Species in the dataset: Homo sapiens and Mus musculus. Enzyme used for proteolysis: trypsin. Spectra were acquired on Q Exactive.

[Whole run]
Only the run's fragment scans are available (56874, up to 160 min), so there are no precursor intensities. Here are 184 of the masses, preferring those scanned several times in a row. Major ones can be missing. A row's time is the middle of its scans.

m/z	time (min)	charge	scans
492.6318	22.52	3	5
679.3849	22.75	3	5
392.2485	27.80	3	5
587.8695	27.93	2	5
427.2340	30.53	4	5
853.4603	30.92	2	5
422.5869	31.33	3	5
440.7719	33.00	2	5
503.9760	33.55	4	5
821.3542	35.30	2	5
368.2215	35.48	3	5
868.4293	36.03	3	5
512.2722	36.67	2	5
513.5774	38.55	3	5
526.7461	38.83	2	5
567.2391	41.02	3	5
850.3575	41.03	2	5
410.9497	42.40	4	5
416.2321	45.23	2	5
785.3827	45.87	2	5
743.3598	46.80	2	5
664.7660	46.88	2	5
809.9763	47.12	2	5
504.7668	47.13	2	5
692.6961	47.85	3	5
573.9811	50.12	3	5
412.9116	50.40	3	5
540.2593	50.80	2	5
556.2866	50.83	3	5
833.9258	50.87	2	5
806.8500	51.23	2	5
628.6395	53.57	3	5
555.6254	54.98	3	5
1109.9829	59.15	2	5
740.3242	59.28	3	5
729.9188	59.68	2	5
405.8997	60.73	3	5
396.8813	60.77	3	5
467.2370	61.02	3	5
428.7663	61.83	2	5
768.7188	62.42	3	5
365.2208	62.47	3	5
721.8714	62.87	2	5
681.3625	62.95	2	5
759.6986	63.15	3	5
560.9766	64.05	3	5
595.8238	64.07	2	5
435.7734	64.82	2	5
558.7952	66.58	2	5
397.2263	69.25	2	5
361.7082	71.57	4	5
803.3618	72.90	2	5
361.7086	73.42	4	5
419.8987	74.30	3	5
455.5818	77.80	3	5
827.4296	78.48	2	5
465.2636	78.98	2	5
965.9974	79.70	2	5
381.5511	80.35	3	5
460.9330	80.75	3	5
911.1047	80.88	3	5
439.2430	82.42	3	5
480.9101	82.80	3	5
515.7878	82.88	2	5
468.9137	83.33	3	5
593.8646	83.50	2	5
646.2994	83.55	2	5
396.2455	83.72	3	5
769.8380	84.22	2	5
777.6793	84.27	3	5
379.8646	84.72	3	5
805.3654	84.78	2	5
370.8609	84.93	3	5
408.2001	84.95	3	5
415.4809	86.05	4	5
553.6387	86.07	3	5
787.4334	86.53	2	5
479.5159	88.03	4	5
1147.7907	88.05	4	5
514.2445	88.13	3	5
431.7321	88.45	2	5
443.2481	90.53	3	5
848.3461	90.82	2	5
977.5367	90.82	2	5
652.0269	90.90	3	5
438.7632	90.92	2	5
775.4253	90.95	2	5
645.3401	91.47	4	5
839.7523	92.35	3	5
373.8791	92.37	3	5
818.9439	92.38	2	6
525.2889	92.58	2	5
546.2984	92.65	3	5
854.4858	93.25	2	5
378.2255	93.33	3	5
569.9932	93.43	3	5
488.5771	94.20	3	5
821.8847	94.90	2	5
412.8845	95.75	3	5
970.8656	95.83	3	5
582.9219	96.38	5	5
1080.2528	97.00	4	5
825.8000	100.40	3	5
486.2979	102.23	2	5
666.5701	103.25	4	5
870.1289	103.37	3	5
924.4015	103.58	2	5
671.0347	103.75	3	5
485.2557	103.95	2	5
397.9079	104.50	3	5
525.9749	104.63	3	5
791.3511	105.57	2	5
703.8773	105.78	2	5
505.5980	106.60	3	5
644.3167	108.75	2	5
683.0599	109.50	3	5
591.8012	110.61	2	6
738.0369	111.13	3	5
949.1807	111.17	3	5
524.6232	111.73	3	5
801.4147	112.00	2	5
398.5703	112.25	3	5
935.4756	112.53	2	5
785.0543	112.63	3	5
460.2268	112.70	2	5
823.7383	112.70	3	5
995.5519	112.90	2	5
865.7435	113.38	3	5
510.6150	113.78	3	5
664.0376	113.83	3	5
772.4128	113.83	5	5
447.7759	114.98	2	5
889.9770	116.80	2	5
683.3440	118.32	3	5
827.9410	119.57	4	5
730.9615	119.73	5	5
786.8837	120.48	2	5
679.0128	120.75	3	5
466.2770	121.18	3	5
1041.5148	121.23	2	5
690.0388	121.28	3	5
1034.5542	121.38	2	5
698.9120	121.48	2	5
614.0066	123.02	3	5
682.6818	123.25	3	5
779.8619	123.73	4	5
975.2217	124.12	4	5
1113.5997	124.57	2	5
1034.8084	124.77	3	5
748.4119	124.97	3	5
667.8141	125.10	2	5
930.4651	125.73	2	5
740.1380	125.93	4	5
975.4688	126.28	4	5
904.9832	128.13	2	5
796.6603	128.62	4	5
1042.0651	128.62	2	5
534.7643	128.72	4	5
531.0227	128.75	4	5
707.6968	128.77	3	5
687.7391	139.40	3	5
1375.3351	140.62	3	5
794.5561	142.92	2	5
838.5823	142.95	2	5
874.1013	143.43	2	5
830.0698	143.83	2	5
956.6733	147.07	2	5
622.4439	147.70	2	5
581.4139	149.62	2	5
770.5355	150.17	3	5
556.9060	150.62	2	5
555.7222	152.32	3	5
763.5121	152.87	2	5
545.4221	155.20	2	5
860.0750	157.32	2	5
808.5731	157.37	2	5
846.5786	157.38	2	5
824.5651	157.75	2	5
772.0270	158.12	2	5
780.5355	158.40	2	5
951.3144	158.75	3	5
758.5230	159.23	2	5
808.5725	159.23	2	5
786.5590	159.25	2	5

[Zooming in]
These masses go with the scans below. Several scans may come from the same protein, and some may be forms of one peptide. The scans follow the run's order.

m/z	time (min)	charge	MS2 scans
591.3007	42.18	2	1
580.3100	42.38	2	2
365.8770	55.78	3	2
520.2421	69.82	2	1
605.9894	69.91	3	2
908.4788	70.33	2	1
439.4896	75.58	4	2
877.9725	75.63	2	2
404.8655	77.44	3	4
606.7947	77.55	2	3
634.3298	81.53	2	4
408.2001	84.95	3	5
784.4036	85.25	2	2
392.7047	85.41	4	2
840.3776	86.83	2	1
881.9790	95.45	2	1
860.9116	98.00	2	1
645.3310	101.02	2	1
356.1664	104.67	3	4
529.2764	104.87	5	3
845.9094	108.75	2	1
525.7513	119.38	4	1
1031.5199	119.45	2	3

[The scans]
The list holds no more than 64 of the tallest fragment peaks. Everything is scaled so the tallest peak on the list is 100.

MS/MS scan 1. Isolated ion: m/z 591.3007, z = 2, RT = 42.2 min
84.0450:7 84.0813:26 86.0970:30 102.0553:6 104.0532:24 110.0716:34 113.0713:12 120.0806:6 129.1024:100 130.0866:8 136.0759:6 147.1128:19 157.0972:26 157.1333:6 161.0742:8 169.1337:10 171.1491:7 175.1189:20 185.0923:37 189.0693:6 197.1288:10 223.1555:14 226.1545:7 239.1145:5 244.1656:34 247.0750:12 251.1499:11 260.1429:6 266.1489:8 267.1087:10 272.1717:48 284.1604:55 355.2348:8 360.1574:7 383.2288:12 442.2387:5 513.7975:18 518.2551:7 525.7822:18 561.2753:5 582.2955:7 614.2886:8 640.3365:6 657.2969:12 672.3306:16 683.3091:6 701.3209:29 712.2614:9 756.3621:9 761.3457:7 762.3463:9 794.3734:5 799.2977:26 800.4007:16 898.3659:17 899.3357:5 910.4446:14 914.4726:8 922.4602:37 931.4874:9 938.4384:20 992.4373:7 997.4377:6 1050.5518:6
Putative peptide: MKGNVDISAPK + a sodium ion in place of a proton (+21.982 Da) (site open)
Probability correct: 40%
Protein: Neuroblast differentiation-associated protein AHNAK (AHNAK, Q09666), if the peptide is right
Annotated peaks:
84.0813 imm. K-NH3
86.0970 imm. L/I
104.0532 imm. M
129.1024 y1-H2O
130.0866 y1-NH3
147.1128 y1
226.1545 y2-H2O
244.1656 y2
260.1429 b2
525.7822 y10 2+
582.2955 precursor-H2O 2+
910.4446 a9
922.4602 y9
938.4384 b9
1050.5518 y10

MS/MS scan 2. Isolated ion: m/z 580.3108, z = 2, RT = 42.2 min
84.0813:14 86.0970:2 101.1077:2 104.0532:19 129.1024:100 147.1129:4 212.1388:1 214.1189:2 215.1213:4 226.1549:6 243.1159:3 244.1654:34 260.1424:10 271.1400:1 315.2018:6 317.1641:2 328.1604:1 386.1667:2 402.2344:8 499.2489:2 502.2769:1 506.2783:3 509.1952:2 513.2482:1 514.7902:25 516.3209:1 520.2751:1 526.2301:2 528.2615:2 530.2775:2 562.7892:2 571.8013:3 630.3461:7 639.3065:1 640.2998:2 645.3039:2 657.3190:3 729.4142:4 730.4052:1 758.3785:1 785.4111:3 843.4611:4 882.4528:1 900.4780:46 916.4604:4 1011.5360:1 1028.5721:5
Putative peptide: MKGNVDISAPK
Probability correct: 99%
Protein: Neuroblast differentiation-associated protein AHNAK (AHNAK, Q09666)
Annotated peaks:
84.0813 imm. K-NH3
86.0970 imm. L/I
101.1077 imm. K
104.0532 imm. M
129.1024 y1-H2O
147.1129 y1
214.1189 int NV
226.1549 y2-H2O
243.1159 b2-NH3
244.1654 y2
260.1424 b2
271.1400 int GNV
315.2018 y3
317.1641 b3
386.1667 int GNVD
402.2344 y4
502.2769 a5
506.2783 y10-NH3 2+
513.2482 b5-NH3
514.7902 y10 2+
530.2775 b5
571.8013 precursor-NH3 2+
630.3461 y6
645.3039 b6
729.4142 y7
843.4611 y8
900.4780 y9
916.4604 b9
1028.5721 y10

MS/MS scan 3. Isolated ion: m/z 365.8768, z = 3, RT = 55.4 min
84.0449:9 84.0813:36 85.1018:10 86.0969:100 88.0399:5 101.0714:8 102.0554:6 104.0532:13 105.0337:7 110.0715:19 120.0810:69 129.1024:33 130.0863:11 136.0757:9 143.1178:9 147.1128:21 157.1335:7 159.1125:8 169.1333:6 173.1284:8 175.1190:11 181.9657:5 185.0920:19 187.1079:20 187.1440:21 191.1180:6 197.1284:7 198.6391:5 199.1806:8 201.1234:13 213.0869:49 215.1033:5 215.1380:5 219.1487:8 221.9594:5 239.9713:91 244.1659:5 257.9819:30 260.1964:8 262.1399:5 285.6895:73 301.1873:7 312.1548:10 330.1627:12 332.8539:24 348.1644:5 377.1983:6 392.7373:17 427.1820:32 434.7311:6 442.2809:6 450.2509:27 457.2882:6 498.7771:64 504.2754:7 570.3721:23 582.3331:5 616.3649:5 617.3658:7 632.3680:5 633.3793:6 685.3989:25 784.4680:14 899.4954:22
Putative peptide: VPDVDIRGPK
Probability correct: 99%
Protein: Neuroblast differentiation-associated protein AHNAK (AHNAK, Q09666)
Annotated peaks:
84.0813 imm. K-NH3
86.0969 imm. L/I
88.0399 imm. D
129.1024 y1-H2O
130.0863 y1-NH3
147.1128 y1
169.1333 a2
197.1284 b2
244.1659 y2
285.6895 y5 2+
301.1873 y3
312.1548 b3
332.8539 y9 3+
392.7373 y7 2+
427.1820 int PDVD
450.2509 y8 2+
457.2882 y4
498.7771 y9 2+
570.3721 y5
685.3989 y6
784.4680 y7
899.4954 y8

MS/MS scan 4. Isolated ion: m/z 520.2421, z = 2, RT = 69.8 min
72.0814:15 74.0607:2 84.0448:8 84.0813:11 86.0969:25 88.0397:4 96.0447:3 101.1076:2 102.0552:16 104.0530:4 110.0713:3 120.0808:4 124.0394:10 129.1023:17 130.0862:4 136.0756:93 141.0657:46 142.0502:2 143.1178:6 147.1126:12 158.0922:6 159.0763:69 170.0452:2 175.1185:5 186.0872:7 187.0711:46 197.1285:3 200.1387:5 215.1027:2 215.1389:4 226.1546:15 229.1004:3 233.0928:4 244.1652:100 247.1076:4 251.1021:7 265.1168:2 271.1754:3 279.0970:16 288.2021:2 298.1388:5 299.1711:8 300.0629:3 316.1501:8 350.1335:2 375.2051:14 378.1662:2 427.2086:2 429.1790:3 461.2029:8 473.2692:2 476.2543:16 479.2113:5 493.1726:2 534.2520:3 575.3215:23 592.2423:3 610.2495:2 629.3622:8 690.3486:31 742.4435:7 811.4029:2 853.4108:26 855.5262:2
Putative peptide: GEYDVTMPK
Probability correct: 99%
Protein: Neuroblast differentiation-associated protein AHNAK (AHNAK, Q09666)
Annotated peaks:
72.0814 imm. V
74.0607 imm. T
84.0448 imm. E-H2O
84.0813 imm. K-NH3
88.0397 imm. D
101.1076 imm. K
102.0552 imm. E
104.0530 imm. M
129.1023 y1-H2O
130.0862 y1-NH3
136.0756 imm. Y
147.1126 y1
159.0763 a2
187.0711 b2
215.1027 int DV
226.1546 y2-H2O
229.1004 int MP
233.0928 int TM
244.1652 y2
251.1021 int YD-CO
279.0970 int YD
298.1388 int DVT-H2O
316.1501 int DVT
350.1335 b3
375.2051 y3
378.1662 int YDV
427.2086 y7 2+
476.2543 y4
479.2113 int YDVT
575.3215 y5
690.3486 y6
853.4108 y7

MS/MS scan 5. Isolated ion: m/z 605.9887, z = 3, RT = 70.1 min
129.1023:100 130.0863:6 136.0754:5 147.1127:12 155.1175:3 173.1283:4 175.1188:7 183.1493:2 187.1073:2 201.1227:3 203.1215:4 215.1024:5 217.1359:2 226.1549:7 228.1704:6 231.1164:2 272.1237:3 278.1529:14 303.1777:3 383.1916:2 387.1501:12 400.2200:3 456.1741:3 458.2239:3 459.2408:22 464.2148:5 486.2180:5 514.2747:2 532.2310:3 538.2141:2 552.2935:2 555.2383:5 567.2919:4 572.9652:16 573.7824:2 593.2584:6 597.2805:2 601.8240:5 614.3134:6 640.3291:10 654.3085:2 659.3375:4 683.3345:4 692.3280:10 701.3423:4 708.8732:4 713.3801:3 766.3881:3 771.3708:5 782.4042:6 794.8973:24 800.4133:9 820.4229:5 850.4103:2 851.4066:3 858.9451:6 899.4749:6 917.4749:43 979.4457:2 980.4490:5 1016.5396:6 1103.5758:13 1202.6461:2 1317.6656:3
Putative peptide: VKGDVDVSVPKVEGEMK
Probability correct: 99%
Protein: Neuroblast differentiation-associated protein AHNAK (AHNAK, Q09666)
Annotated peaks:
129.1023 y1-H2O
130.0863 y1-NH3
147.1127 y1
187.1073 int VS
215.1024 int DV
226.1549 int PK
228.1704 b2
272.1237 int GDV
278.1529 y2
383.1916 b4-NH3
387.1501 int GDVD
400.2200 b4
459.2408 y8 2+
464.2148 y4
552.2935 y10 2+
572.9652 y16 3+
593.2584 y5
601.8240 y11 2+
614.3134 b6
640.3291 int PKVEGE
659.3375 y12 2+
692.3280 y6
708.8732 y13 2+
713.3801 b7
766.3881 y14 2+
782.4042 b8-H2O
794.8973 y15 2+
800.4133 b8
820.4229 y7
858.9451 y16 2+
899.4749 b9
917.4749 y8
1016.5396 y9
1103.5758 y10
1202.6461 y11
1317.6656 y12

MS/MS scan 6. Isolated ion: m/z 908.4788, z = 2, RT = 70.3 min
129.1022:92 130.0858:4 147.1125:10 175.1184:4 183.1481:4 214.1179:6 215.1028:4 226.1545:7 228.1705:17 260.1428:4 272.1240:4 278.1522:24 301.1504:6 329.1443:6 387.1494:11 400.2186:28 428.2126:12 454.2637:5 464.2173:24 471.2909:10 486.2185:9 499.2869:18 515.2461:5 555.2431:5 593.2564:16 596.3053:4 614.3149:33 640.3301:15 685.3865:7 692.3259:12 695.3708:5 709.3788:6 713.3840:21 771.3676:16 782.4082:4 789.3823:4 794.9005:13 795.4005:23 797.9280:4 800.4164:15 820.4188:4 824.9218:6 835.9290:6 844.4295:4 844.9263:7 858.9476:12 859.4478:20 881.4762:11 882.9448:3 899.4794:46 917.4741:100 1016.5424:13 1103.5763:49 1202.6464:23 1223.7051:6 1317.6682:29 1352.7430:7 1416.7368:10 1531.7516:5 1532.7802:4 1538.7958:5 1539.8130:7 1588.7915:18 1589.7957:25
The same neutral mass as scan 5, at another charge and at about the same time. The peaks in common include that scan's y7, y8, y9, y10, y11, y12, y15 2+ and y16 2+.
Putative peptide: VKGDVDVSVPKVEGEMK
Probability correct: 99%
Protein: Neuroblast differentiation-associated protein AHNAK (AHNAK, Q09666)
Annotated peaks:
129.1022 y1-H2O
130.0858 y1-NH3
147.1125 y1
215.1028 int DV
226.1545 int PK
228.1705 b2
260.1428 y2-H2O
272.1240 int GDV
278.1522 y2
301.1504 int KGD
387.1494 int GDVD
400.2186 b4
454.2637 int PKVE
464.2173 y4
471.2909 a5
499.2869 b5
593.2564 y5
596.3053 b6-H2O
614.3149 b6
640.3301 int PKVEGE
685.3865 a7
692.3259 y6
695.3708 b7-H2O
713.3840 b7
782.4082 b8-H2O
794.9005 y15 2+
795.4005 y15 2+ 13C
800.4164 b8
820.4188 y7
858.9476 y16 2+
859.4478 y16 2+ 13C
881.4762 b9-H2O
899.4794 b9
917.4741 y8
1016.5424 y9
1103.5763 y10
1202.6464 y11
1223.7051 b12
1317.6682 y12
1352.7430 b13
1416.7368 y13
1531.7516 y14
1538.7958 b15
1588.7915 y15
1589.7957 y15 13C

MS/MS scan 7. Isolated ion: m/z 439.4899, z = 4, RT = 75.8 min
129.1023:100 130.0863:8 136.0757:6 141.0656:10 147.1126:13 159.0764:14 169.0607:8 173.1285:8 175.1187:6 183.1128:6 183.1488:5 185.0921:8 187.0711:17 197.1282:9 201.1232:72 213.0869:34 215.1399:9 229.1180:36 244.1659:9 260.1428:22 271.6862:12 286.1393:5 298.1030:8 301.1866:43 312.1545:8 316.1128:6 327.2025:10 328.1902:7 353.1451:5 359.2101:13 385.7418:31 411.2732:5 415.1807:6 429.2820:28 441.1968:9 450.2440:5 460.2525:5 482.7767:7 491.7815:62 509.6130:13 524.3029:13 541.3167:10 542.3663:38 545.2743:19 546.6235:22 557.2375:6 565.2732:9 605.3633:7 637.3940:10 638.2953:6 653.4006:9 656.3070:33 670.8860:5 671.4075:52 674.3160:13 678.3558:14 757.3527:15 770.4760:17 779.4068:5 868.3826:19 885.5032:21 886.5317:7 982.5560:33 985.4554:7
Putative peptide: VEGEMKVPDVEIKGPK
Probability correct: 99%
Protein: Neuroblast differentiation-associated protein AHNAK (AHNAK, Q09666)
Annotated peaks:
129.1023 y1-H2O
130.0863 y1-NH3
147.1126 y1
159.0764 int EG-CO
169.0607 int EG-H2O
185.0921 int PD-CO
187.0711 int EG
197.1282 int VP
201.1232 a2
213.0869 int PD
229.1180 b2
244.1659 y2
260.1428 int MK
271.6862 y5 2+
286.1393 b3
298.1030 int EGE-H2O
301.1866 y3
312.1545 int VPD
316.1128 int EGE
327.2025 y6-H2O 2+
328.1902 y9 3+
359.2101 int MKV
385.7418 y7 2+
411.2732 y4-H2O
415.1807 b4
429.2820 y4
441.1968 int PDVE
482.7767 y9-H2O 2+
491.7815 y9 2+
509.6130 y14 3+
541.3167 y10 2+
542.3663 y5
605.3633 y11 2+
653.4006 y6-H2O
656.3070 b6-H2O
670.8860 y12 2+
671.4075 y6
674.3160 b6
770.4760 y7
885.5032 y8
982.5560 y9

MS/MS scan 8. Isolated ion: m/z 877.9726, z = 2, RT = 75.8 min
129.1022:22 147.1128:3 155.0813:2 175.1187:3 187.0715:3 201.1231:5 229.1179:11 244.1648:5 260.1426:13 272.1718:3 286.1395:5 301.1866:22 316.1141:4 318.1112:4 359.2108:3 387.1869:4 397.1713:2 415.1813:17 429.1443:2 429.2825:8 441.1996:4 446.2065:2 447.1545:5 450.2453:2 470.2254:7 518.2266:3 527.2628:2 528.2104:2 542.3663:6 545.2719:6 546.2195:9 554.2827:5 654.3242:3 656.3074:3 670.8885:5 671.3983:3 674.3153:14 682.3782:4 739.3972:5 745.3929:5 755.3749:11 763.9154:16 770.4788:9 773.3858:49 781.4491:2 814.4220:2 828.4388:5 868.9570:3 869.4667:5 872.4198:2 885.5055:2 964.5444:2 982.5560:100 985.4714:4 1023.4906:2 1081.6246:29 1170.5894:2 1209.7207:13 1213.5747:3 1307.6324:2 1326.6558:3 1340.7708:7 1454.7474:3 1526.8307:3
Same neutral mass as scan 7, in a different charge state and at about the same time. Recurring here: scan 7's y2, y3, y4, y5, y7, y8, y9 and y12 2+.
Putative peptide: VEGEMKVPDVEIKGPK
Probability correct: 99%
Protein: Neuroblast differentiation-associated protein AHNAK (AHNAK, Q09666)
Annotated peaks:
129.1022 y1-H2O
147.1128 y1
155.0813 int GP
187.0715 int EG
201.1231 a2
229.1179 b2
244.1648 y2
260.1426 int MK
286.1395 b3
301.1866 y3
316.1141 int EGE
318.1112 int GEM
359.2108 int MKV
387.1869 a4
397.1713 b4-H2O
415.1813 b4
429.2825 y4
441.1996 int PDVE
446.2065 int GEMK
447.1545 int EGEM
518.2266 a5
528.2104 b5-H2O
542.3663 y5
546.2195 b5
554.2827 int PDVEI
656.3074 b6-H2O
670.8885 y12 2+
674.3153 b6
682.3782 int PDVEIK
745.3929 a7
755.3749 b7-H2O
763.9154 y14 2+
770.4788 y7
773.3858 b7
828.4388 y15 2+
868.9570 precursor-H2O 2+
869.4667 precursor-NH3 2+
885.5055 y8
964.5444 y9-H2O
982.5560 y9
985.4714 b9
1081.6246 y10
1209.7207 y11
1213.5747 b11
1326.6558 b12
1340.7708 y12
1454.7474 b13
1526.8307 y14

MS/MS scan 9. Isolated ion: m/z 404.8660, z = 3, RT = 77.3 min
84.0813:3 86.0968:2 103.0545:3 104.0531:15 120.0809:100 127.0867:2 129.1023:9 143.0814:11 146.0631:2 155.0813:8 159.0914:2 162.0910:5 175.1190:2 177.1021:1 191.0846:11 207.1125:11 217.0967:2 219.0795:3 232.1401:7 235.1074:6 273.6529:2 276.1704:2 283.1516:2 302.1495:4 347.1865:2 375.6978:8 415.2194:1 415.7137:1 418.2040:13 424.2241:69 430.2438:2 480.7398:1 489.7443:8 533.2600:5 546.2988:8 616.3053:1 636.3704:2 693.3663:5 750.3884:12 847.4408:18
Putative peptide: FSMPGFKGEGR
Probability correct: 99%
Protein: Neuroblast differentiation-associated protein AHNAK (AHNAK, Q09666)
Annotated peaks:
84.0813 imm. K-NH3
104.0531 imm. M
120.0809 imm. F
127.0867 int PG-CO
155.0813 int PG
175.1190 y1
191.0846 int SM-CO
207.1125 a2
217.0967 b2-H2O
219.0795 int SM
232.1401 y2
235.1074 b2
273.6529 y5 2+
276.1704 int FK
283.1516 y8 3+
302.1495 int PGF
347.1865 y6 2+
375.6978 y7 2+
415.2194 y8-H2O 2+
415.7137 y8-NH3 2+
418.2040 y4
424.2241 y8 2+
430.2438 int PGFK
480.7398 y9-H2O 2+
489.7443 y9 2+
533.2600 y10 2+
546.2988 y5
616.3053 int PGFKGE
693.3663 y6
750.3884 y7
847.4408 y8

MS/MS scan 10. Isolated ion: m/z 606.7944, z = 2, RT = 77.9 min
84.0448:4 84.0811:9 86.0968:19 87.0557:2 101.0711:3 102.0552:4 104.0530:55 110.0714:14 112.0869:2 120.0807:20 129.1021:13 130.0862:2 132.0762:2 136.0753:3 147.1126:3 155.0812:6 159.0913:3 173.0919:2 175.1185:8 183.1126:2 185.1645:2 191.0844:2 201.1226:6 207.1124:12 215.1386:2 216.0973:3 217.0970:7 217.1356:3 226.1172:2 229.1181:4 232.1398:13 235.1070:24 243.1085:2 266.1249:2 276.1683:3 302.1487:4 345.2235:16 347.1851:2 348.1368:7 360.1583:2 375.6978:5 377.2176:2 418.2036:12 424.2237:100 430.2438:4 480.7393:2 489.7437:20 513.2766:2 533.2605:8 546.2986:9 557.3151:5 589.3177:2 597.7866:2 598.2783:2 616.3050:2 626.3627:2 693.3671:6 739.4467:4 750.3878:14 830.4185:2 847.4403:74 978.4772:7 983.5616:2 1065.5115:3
The same neutral mass as scan 9, in a different charge state. Shared peaks include that scan's y6, y6 2+, y7, y7 2+, y8, y8 2+, y9 2+ and y10 2+.
Putative peptide: FSMPGFKGEGR
Probability correct: 99%
Protein: Neuroblast differentiation-associated protein AHNAK (AHNAK, Q09666)
Annotated peaks:
84.0448 imm. E-H2O
84.0811 imm. K-NH3
102.0552 imm. E
104.0530 imm. M
112.0869 imm. R-NH3
120.0807 imm. F
155.0812 int PG
175.1185 y1
207.1124 a2
217.0970 b2-H2O
232.1398 y2
235.1070 b2
276.1683 int FK
302.1487 int PGF
347.1851 y6 2+
348.1368 b3-H2O
375.6978 y7 2+
418.2036 y4
424.2237 y8 2+
430.2438 int PGFK
480.7393 y9-H2O 2+
489.7437 y9 2+
533.2605 y10 2+
546.2986 y5
597.7866 precursor-H2O 2+
598.2783 precursor-NH3 2+
616.3050 int PGFKGE
693.3671 y6
750.3878 y7
830.4185 y8-NH3
847.4403 y8
978.4772 y9
1065.5115 y10

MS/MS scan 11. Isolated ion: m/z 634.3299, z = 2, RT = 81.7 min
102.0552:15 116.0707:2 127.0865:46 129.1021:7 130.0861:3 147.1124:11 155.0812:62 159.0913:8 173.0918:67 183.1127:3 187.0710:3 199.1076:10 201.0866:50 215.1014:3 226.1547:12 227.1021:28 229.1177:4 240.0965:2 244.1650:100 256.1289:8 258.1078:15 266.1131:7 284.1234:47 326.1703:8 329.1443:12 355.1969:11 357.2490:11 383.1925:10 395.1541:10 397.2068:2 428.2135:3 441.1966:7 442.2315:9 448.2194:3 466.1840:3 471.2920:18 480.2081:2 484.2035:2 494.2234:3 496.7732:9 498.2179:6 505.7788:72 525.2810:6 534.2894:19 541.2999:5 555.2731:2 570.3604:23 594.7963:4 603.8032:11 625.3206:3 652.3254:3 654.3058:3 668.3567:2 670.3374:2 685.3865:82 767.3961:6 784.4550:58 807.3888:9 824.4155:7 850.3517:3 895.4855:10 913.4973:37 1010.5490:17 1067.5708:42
Putative peptide: AEGPEVDVNLPK
Probability correct: 99%
Protein: Neuroblast differentiation-associated protein AHNAK (AHNAK, Q09666)
Annotated peaks:
102.0552 imm. E
127.0865 int GP-CO
129.1021 y1-H2O
130.0861 y1-NH3
147.1124 y1
155.0812 int GP
173.0918 a2
187.0710 int EG
199.1076 int PE-CO
201.0866 b2
215.1014 int VD
226.1547 y2-H2O
227.1021 int PE
229.1177 int EV
240.0965 b3-H2O
244.1650 y2
258.1078 b3
266.1131 int EGP-H2O
284.1234 int EGP
326.1703 int PEV
329.1443 int DVN
357.2490 y3
383.1925 int GPEV
428.2135 int VDVN
441.1966 int PEVD
442.2315 int DVNL
471.2920 y4
484.2035 b5
496.7732 y9-H2O 2+
505.7788 y9 2+
525.2810 y10-H2O 2+
534.2894 y10 2+
570.3604 y5
625.3206 precursor-H2O 2+
654.3058 int PEVDVN
668.3567 y6-NH3
685.3865 y6
784.4550 y7
895.4855 y8-H2O
913.4973 y8
1010.5490 y9
1067.5708 y10

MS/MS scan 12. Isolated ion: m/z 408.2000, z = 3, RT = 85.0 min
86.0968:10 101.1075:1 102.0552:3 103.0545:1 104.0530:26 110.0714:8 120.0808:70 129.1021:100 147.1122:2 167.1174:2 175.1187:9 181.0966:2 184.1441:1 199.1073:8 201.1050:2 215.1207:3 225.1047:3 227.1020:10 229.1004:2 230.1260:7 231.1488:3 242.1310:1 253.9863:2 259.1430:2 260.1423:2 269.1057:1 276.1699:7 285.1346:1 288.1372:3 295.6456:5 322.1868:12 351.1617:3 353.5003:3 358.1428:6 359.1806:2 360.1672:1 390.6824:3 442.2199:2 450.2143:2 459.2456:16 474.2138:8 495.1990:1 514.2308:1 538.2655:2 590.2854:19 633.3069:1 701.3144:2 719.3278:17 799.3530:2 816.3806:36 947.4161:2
Putative peptide: FKMPEMHFR
Probability correct: 99%
Protein: Neuroblast differentiation-associated protein AHNAK (AHNAK, Q09666)
Annotated peaks:
101.1075 imm. K
102.0552 imm. E
104.0530 imm. M
110.0714 imm. H
120.0808 imm. F
175.1187 y1
199.1073 int PE-CO
201.1050 int MP-CO
227.1020 int PE
229.1004 int MP
230.1260 y3 2+
259.1430 b2-NH3
260.1423 int KM
269.1057 int MH
276.1699 b2
285.1346 int HF
295.6456 y4 2+
322.1868 y2
351.1617 y5-H2O 2+
358.1428 int MPE
360.1672 y5 2+
442.2199 y3-NH3
459.2456 y3
474.2138 y7 2+
495.1990 int PEMH
538.2655 y8 2+
590.2854 y4
633.3069 b5
701.3144 y5-H2O
719.3278 y5
799.3530 y6-NH3
816.3806 y6
947.4161 y7

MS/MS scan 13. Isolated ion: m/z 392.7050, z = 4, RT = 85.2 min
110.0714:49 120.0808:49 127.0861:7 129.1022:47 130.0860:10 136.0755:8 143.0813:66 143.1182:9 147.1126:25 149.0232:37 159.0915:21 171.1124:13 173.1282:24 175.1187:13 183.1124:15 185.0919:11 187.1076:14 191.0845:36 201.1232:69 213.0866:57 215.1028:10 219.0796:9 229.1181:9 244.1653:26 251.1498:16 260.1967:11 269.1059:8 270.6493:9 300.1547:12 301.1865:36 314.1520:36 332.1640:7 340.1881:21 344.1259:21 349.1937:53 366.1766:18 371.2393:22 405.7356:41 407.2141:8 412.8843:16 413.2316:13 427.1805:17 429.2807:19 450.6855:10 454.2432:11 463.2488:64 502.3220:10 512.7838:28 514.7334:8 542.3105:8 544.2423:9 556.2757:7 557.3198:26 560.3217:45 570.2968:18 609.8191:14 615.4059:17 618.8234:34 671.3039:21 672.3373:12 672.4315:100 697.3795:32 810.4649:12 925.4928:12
Putative peptide: ISMPDVDLHMKGPK
Probability correct: 99%
Protein: Neuroblast differentiation-associated protein AHNAK (AHNAK, Q09666)
Annotated peaks:
110.0714 imm. H
129.1022 y1-H2O
130.0860 y1-NH3
147.1126 y1
173.1282 a2
183.1124 b2-H2O
185.0919 int PD-CO
187.1076 int DV-CO
191.0845 int SM-CO
201.1232 b2
213.0866 int PD
215.1028 int DV
219.0796 int SM
229.1181 int DL
244.1653 y2
251.1498 int LH
269.1059 int HM
301.1865 y3
314.1520 b3-H2O
332.1640 b3
344.1259 int MPD
349.1937 y6 2+
366.1766 int DLH
405.7356 y7 2+
412.8843 y11 3+
427.1805 int PDVD
429.2807 y4
454.2432 y8-H2O 2+
463.2488 y8 2+
512.7838 y9 2+
544.2423 b5
560.3217 y5
570.2968 y10 2+
609.8191 y11-H2O 2+
618.8234 y11 2+
697.3795 y6
810.4649 y7
925.4928 y8

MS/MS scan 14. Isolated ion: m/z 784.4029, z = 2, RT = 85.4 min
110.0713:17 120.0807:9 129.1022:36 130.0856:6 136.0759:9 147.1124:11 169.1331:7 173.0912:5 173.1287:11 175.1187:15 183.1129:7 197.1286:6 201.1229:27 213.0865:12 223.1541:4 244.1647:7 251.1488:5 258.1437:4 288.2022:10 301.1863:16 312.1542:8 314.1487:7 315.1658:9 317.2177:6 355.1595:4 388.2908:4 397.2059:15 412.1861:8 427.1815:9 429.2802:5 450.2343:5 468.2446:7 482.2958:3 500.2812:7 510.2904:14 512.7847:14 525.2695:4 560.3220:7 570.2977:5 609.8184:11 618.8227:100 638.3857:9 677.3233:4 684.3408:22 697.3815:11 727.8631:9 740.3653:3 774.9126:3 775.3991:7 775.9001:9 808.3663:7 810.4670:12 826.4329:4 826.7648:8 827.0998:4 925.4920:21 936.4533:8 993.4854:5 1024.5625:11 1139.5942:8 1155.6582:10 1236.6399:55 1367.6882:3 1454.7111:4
Same neutral mass as scan 13, in a different charge state and at about the same time. The peaks in common include that scan's y4, y5, y6, y7, y8, y9 2+, y10 2+ and y11 2+.
Putative peptide: ISMPDVDLHMKGPK
Probability correct: 99%
Protein: Neuroblast differentiation-associated protein AHNAK (AHNAK, Q09666)
Annotated peaks:
110.0713 imm. H
129.1022 y1-H2O
130.0856 y1-NH3
147.1124 y1
173.1287 a2
183.1129 b2-H2O
201.1229 b2
213.0865 int PD
223.1541 int LH-CO
244.1647 y2
251.1488 int LH
301.1863 y3
312.1542 int PDV
314.1487 b3-H2O
427.1815 int PDVD
429.2802 y4
512.7847 y9 2+
560.3220 y5
570.2977 y10 2+
609.8184 y11-H2O 2+
618.8227 y11 2+
677.3233 int PDVDLH
684.3408 y12 2+
697.3815 y6
727.8631 y13 2+
775.3991 precursor-H2O 2+
775.9001 precursor-H2O 2+ 13C
810.4670 y7
925.4920 y8
1024.5625 y9
1139.5942 y10
1236.6399 y11
1367.6882 y12
1454.7111 y13

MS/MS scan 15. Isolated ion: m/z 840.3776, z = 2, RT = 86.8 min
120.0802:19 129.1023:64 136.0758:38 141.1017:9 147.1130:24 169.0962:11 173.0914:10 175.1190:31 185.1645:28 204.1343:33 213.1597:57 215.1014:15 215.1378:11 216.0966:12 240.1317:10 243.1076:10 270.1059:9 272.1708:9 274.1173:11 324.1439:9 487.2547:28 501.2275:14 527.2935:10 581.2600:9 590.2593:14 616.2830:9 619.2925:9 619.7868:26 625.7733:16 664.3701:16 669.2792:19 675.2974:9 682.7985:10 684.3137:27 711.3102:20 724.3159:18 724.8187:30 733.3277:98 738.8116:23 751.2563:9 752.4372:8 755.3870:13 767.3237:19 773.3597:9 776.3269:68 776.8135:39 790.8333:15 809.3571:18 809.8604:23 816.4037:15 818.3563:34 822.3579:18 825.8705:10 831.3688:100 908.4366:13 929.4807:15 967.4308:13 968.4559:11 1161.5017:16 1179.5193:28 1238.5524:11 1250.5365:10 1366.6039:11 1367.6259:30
Putative peptide: VDTNAPDLSLEGPEGK, carrying a calcium ion in place of two protons (+37.947 Da) at an undetermined site
Probability correct: 90%
Protein: Neuroblast differentiation-associated protein AHNAK (AHNAK, Q09666)
Annotated peaks:
129.1023 y1-H2O
147.1130 y1
204.1343 y2
215.1014 b2
487.2547 y5
501.2275 b5
581.2600 b6-NH3
590.2593 y11 2+
616.2830 y6
625.7733 y12 2+
682.7985 y13 2+
724.3159 y14-H2O 2+
724.8187 y14-NH3 2+
733.3277 y14 2+
751.2563 b7
790.8333 y15 2+
816.4037 y8
831.3688 precursor-H2O 2+
929.4807 y9
1161.5017 y11-H2O
1179.5193 y11
1250.5365 b12

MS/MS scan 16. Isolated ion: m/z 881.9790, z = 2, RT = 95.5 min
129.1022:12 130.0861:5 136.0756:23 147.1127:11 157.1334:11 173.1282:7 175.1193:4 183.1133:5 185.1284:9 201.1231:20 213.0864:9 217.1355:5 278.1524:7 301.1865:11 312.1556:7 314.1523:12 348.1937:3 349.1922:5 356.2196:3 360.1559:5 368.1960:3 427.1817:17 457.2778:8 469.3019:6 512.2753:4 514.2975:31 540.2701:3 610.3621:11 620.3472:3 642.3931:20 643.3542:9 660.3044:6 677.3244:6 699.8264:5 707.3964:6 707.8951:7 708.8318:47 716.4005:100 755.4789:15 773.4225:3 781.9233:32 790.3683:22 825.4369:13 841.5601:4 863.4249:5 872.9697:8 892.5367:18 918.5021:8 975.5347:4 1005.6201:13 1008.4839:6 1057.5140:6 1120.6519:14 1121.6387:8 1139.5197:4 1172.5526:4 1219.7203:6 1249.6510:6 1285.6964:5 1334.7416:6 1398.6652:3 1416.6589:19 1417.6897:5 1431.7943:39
Putative peptide: ISMPDVDLHLKGPNVK
Probability correct: 99%
Protein: Neuroblast differentiation-associated protein AHNAK (AHNAK, Q09666)
Annotated peaks:
129.1022 y1-H2O
130.0861 y1-NH3
147.1127 y1
173.1282 a2
183.1133 b2-H2O
201.1231 b2
213.0864 int PD
312.1556 int PDV
314.1523 b3-H2O
427.1817 int PDVD
457.2778 y4
514.2975 y5
540.2701 int PDVDL
610.3621 y11 2+
642.3931 y6
677.3244 int PDVDLH
707.3964 y13-H2O 2+
707.8951 y13-H2O 2+ 13C
716.4005 y13 2+
755.4789 y7
781.9233 y14 2+
825.4369 y15 2+
872.9697 precursor-H2O 2+
892.5367 y8
1005.6201 y9
1008.4839 b9
1120.6519 y10
1219.7203 y11
1249.6510 b11
1334.7416 y12
1431.7943 y13
Looks chimeric with: AIYPFDGHNEGTLAMK, charge 2, m/z 882.42; its peaks: b2 185.1284, y2 278.1524, b3 348.1937, y3 349.1922, y6 620.3472, y8 863.4249, y10 1057.5140, y13 1416.6589

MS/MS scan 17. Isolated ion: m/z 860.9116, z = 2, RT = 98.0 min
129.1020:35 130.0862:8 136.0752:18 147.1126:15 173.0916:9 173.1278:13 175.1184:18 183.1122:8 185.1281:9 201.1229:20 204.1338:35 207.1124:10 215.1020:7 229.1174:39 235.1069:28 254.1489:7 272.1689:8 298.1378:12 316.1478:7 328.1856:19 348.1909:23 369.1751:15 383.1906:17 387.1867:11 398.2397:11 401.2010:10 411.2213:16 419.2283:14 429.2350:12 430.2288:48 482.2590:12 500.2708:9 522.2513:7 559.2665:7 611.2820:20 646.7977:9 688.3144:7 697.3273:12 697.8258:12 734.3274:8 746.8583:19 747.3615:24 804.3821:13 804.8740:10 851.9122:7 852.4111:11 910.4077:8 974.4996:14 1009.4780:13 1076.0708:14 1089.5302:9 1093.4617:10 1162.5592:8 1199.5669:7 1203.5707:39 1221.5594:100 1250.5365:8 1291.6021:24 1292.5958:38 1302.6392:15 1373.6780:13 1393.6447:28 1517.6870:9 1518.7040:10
Putative peptide: IDVTAPDVSIEEPEGK + a sodium ion in place of a proton (+21.982 Da) (site open)
Probability correct: 90%
Protein: Neuroblast differentiation-associated protein AHNAK (AHNAK, Q09666)
Annotated peaks:
129.1020 y1-H2O
130.0862 y1-NH3
147.1126 y1
173.0916 int TA
201.1229 a2
204.1338 y2
215.1020 int DV
229.1174 b2
316.1478 y3-NH3
328.1856 b3
387.1867 int DVTA
411.2213 b4-H2O
429.2350 b4
430.2288 y4
482.2590 b5-H2O
500.2708 b5
559.2665 y5
611.2820 y11 2+
646.7977 y12 2+
688.3144 y6
697.3273 y13 2+
697.8258 y13 2+ 13C
734.3274 b7
746.8583 y14 2+
747.3615 y14 2+ 13C
851.9122 precursor-H2O 2+
852.4111 precursor-H2O 2+ 13C
1162.5592 b11
1221.5594 y11
1291.6021 b12
1292.5958 y12
1393.6447 y13
1517.6870 b14

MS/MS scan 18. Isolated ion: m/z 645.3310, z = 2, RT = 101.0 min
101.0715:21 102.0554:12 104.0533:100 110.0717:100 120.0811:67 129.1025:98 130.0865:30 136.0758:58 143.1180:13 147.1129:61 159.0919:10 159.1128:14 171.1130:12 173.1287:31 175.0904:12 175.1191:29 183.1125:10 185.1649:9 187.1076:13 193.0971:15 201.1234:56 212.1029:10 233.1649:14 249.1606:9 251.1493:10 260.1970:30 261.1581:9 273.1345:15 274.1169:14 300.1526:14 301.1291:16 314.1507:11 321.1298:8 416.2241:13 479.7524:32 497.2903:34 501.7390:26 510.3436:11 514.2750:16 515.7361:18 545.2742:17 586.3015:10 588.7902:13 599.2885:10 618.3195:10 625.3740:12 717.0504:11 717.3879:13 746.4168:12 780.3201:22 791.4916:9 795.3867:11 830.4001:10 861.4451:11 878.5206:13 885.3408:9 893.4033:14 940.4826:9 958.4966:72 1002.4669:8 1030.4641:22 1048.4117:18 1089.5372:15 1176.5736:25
Putative peptide: ISMPDVDLHLK and a sodium ion in place of a proton (+21.982 Da), position not fixed by the fragments
Probability correct: 45%
Alternative assignments: ISMPDVDLHIK, carrying a sodium ion in place of a proton (+21.982 Da) at an undetermined site (confidence 45%)
I/L variants: identical fragment masses.
Protein: Neuroblast differentiation-associated protein AHNAK (AHNAK, Q09666)
Annotated peaks (top candidate):
104.0533 imm. M
110.0717 imm. H
129.1025 y1-H2O
130.0865 y1-NH3
147.1129 y1
173.1287 a2
183.1125 b2-H2O
201.1234 b2
251.1493 int LH
260.1970 y2
314.1507 b3-H2O
479.7524 y8 2+
510.3436 y4
515.7361 b9 2+
545.2742 y9 2+
588.7902 y10 2+
780.3201 b7
861.4451 y7
893.4033 b8
940.4826 y8-H2O
958.4966 y8
1002.4669 a9
1030.4641 b9
1089.5372 y9
1176.5736 y10

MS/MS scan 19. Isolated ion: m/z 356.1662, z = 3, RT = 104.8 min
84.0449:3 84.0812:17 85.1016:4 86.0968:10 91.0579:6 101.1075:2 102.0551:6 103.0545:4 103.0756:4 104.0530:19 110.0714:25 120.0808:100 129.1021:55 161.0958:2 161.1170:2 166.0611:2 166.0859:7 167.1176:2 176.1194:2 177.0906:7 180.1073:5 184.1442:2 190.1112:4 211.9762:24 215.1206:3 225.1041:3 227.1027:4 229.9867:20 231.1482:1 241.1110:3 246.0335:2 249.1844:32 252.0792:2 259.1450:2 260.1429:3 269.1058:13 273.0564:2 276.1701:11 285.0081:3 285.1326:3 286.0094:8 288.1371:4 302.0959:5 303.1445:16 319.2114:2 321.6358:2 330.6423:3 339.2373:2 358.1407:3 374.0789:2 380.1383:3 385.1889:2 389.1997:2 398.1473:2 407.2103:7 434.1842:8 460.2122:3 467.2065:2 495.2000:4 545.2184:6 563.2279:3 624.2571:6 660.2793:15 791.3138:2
Against scan 12, this peptide measures about 156.10 Da lighter. Recurring here: scan 12's b2. Shifted by that mass: that scan's y2 to 166.0859 (y1 here), y3 to 303.1445 (y2 here), y4 to 434.1842 (y3 here), y5 to 563.2279 (y4 here), y6 to 660.2793 (y5 here).
Putative peptide: FKMPEMHF
Probability correct: 99%
Protein: Neuroblast differentiation-associated protein AHNAK (AHNAK, Q09666)
Annotated peaks:
84.0449 imm. E-H2O
84.0812 imm. K-NH3
101.1075 imm. K
102.0551 imm. E
104.0530 imm. M
110.0714 imm. H
120.0808 imm. F
166.0859 y1
227.1027 int PE
241.1110 int MH-CO
259.1450 b2-NH3
260.1429 int KM
269.1058 int MH
276.1701 b2
285.1326 y2-H2O
303.1445 y2
321.6358 y5-H2O 2+
330.6423 y5 2+
358.1407 int MPE
380.1383 int EMH-H2O
389.1997 b3-H2O
398.1473 int EMH
407.2103 b3
434.1842 y3
460.2122 y7 2+
495.2000 int PEMH
545.2184 y4-H2O
563.2279 y4
660.2793 y5
791.3138 y6

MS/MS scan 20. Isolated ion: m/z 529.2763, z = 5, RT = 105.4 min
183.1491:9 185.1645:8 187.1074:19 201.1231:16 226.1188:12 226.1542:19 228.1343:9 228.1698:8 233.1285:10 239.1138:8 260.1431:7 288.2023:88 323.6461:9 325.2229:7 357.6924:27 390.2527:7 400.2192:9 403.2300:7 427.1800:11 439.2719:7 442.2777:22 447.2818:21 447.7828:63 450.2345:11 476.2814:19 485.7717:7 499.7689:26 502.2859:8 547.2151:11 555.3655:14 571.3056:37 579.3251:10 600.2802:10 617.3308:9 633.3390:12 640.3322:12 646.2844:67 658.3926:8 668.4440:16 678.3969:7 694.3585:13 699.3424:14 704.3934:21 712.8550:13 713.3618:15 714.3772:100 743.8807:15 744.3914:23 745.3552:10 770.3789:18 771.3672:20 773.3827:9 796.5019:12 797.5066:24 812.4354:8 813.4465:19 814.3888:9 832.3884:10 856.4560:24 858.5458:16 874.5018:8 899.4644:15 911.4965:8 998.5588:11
Putative peptide: MKGNVDISAPKIEGEMQVPDVDIR with an M+1 precursor
Probability correct: 45%
Alternative assignments: MKGN[+0.9840]VDISAPKIEGEMQVPDVDIR (confidence 45%)
Deamidation and a 13C precursor both add about 1 Da.
Protein: Neuroblast differentiation-associated protein AHNAK (AHNAK, Q09666)
Annotated peaks (top candidate):
260.1431 b2
288.2023 y2
357.6924 y6 2+
403.2300 y3
427.1800 int PDVD
571.3056 b11 2+
617.3308 y5
714.3772 y6
813.4465 y7

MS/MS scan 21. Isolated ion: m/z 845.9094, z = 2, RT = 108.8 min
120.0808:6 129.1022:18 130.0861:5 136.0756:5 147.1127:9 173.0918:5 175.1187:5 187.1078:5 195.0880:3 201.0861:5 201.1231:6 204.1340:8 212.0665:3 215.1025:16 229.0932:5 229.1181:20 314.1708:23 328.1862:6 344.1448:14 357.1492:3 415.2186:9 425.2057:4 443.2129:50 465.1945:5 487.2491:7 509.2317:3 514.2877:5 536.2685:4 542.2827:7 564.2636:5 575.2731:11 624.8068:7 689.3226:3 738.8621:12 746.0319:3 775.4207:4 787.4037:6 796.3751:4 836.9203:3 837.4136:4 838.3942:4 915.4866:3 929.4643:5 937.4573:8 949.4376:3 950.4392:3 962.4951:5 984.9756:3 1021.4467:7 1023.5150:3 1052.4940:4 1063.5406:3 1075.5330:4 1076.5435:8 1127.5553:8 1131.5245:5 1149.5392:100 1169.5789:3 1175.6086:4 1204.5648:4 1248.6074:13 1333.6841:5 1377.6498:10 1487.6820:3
Putative peptide: no confident match

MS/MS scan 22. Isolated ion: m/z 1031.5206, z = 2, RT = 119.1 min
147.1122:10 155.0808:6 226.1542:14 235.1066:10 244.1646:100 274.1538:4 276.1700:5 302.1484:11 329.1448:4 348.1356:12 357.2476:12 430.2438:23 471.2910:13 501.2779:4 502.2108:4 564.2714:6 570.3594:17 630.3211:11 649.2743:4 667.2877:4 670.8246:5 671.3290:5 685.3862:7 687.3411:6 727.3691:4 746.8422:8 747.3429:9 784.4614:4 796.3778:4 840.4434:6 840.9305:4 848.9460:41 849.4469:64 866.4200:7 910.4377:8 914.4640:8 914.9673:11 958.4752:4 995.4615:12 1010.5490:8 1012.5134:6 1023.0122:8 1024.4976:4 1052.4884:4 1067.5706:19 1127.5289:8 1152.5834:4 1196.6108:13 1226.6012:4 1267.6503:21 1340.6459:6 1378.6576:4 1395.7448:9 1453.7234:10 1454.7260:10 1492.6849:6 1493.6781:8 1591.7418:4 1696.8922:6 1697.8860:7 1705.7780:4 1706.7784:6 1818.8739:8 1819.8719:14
Against scan 11, the neutral mass is about 794.38 Da heavier. Recurring here: that scan's y2, y3, y4, y5, y6, y7, y9 and y10. Shifted by that mass: scan 11's b2 to 995.4615 (b9 here), b3 to 1052.4884 (b10 here).
Putative peptide: FSMPGFKAEGPEVDVNLPK
Probability correct: 99%
Protein: Neuroblast differentiation-associated protein AHNAK (AHNAK, Q09666)
Annotated peaks:
147.1122 y1
155.0808 int PG
226.1542 y2-H2O
235.1066 b2
244.1646 y2
276.1700 int FK
302.1484 int PGF
329.1448 int DVN
348.1356 b3-H2O
357.2476 y3
430.2438 int PGFK
471.2910 y4
501.2779 int PGFKA
502.2108 b5-H2O
570.3594 y5
630.3211 int PGFKAE
649.2743 b6-H2O
667.2877 b6
685.3862 y6
746.8422 b14 2+
747.3429 b14 2+ 13C
784.4614 y7
796.3778 b15 2+
848.9460 y16 2+
849.4469 y16 2+ 13C
866.4200 b8
914.4640 y17 2+
914.9673 y17 2+ 13C
995.4615 b9
1010.5490 y9
1023.0122 precursor-NH3 2+
1052.4884 b10
1067.5706 y10
1196.6108 y11
1267.6503 y12
1395.7448 y13
1492.6849 b14
1493.6781 b14 13C
1591.7418 b15
1696.8922 y16
1697.8860 y16 13C
1705.7780 b16
1706.7784 b16 13C
1818.8739 b17
1819.8719 b17 13C

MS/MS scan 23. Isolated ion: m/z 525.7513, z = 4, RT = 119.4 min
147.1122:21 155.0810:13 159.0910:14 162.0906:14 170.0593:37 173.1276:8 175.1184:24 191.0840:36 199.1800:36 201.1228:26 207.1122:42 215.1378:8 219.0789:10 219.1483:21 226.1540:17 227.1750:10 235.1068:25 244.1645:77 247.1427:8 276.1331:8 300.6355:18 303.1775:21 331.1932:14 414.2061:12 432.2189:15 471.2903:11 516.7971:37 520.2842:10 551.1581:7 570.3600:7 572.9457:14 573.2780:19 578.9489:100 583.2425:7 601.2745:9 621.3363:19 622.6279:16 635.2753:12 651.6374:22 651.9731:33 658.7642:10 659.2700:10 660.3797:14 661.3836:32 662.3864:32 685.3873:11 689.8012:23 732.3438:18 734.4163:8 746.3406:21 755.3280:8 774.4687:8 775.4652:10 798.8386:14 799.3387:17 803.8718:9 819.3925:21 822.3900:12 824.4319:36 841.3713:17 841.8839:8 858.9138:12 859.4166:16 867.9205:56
Putative peptide: no reliable match

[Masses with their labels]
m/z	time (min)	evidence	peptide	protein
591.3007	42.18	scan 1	MKGNVDISAPK with a sodium ion in place of a proton (+21.982 Da) (unlocalised) (only a guess)	AHNAK, if the peptide is right
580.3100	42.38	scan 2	MKGNVDISAPK	AHNAK
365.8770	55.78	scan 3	VPDVDIRGPK	AHNAK
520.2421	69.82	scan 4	GEYDVTMPK	AHNAK
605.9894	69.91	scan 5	VKGDVDVSVPKVEGEMK	AHNAK
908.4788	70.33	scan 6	VKGDVDVSVPKVEGEMK	AHNAK
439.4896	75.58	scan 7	VEGEMKVPDVEIKGPK	AHNAK
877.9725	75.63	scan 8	VEGEMKVPDVEIKGPK	AHNAK
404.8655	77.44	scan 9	FSMPGFKGEGR	AHNAK
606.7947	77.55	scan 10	FSMPGFKGEGR	AHNAK
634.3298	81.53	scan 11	AEGPEVDVNLPK	AHNAK
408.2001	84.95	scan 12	FKMPEMHFR	AHNAK
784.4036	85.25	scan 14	ISMPDVDLHMKGPK	AHNAK
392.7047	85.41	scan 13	ISMPDVDLHMKGPK	AHNAK
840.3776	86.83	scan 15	VDTNAPDLSLEGPEGK with a calcium ion in place of two protons (+37.947 Da); the site is not settled	AHNAK
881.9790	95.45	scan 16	ISMPDVDLHLKGPNVK	AHNAK
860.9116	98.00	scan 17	IDVTAPDVSIEEPEGK + a sodium ion in place of a proton (+21.982 Da) (site open)	AHNAK
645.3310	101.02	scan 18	ISMPDVDLHLK with a sodium ion in place of a proton (+21.982 Da); the site is not settled (I or L uncertain)	AHNAK
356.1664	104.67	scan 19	FKMPEMHF	AHNAK
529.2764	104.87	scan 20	MKGNVDISAPKIEGEMQVPDVDIR with an M+1 precursor (uncertain)	AHNAK
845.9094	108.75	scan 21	unlabelled	-
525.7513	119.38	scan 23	unlabelled	-
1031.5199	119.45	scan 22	FSMPGFKAEGPEVDVNLPK	AHNAK

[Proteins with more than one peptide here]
- Scans 2, 3, 4, 5, 6, 7, 8, 9, 10, 11, 12, 13, 14, 15, 16, 17, 18, 19, 20 and 22: 16 peptides of Neuroblast differentiation-associated protein AHNAK (AHNAK, Q09666). These scans cover residues 764-775, 785-800, 818-842, 885-903, 946-959, 1034-1049, 1055-1063, 1081-1107, 1209-1235 and 1262-1272 of its 5890 residues. Scan 1 may belong here too.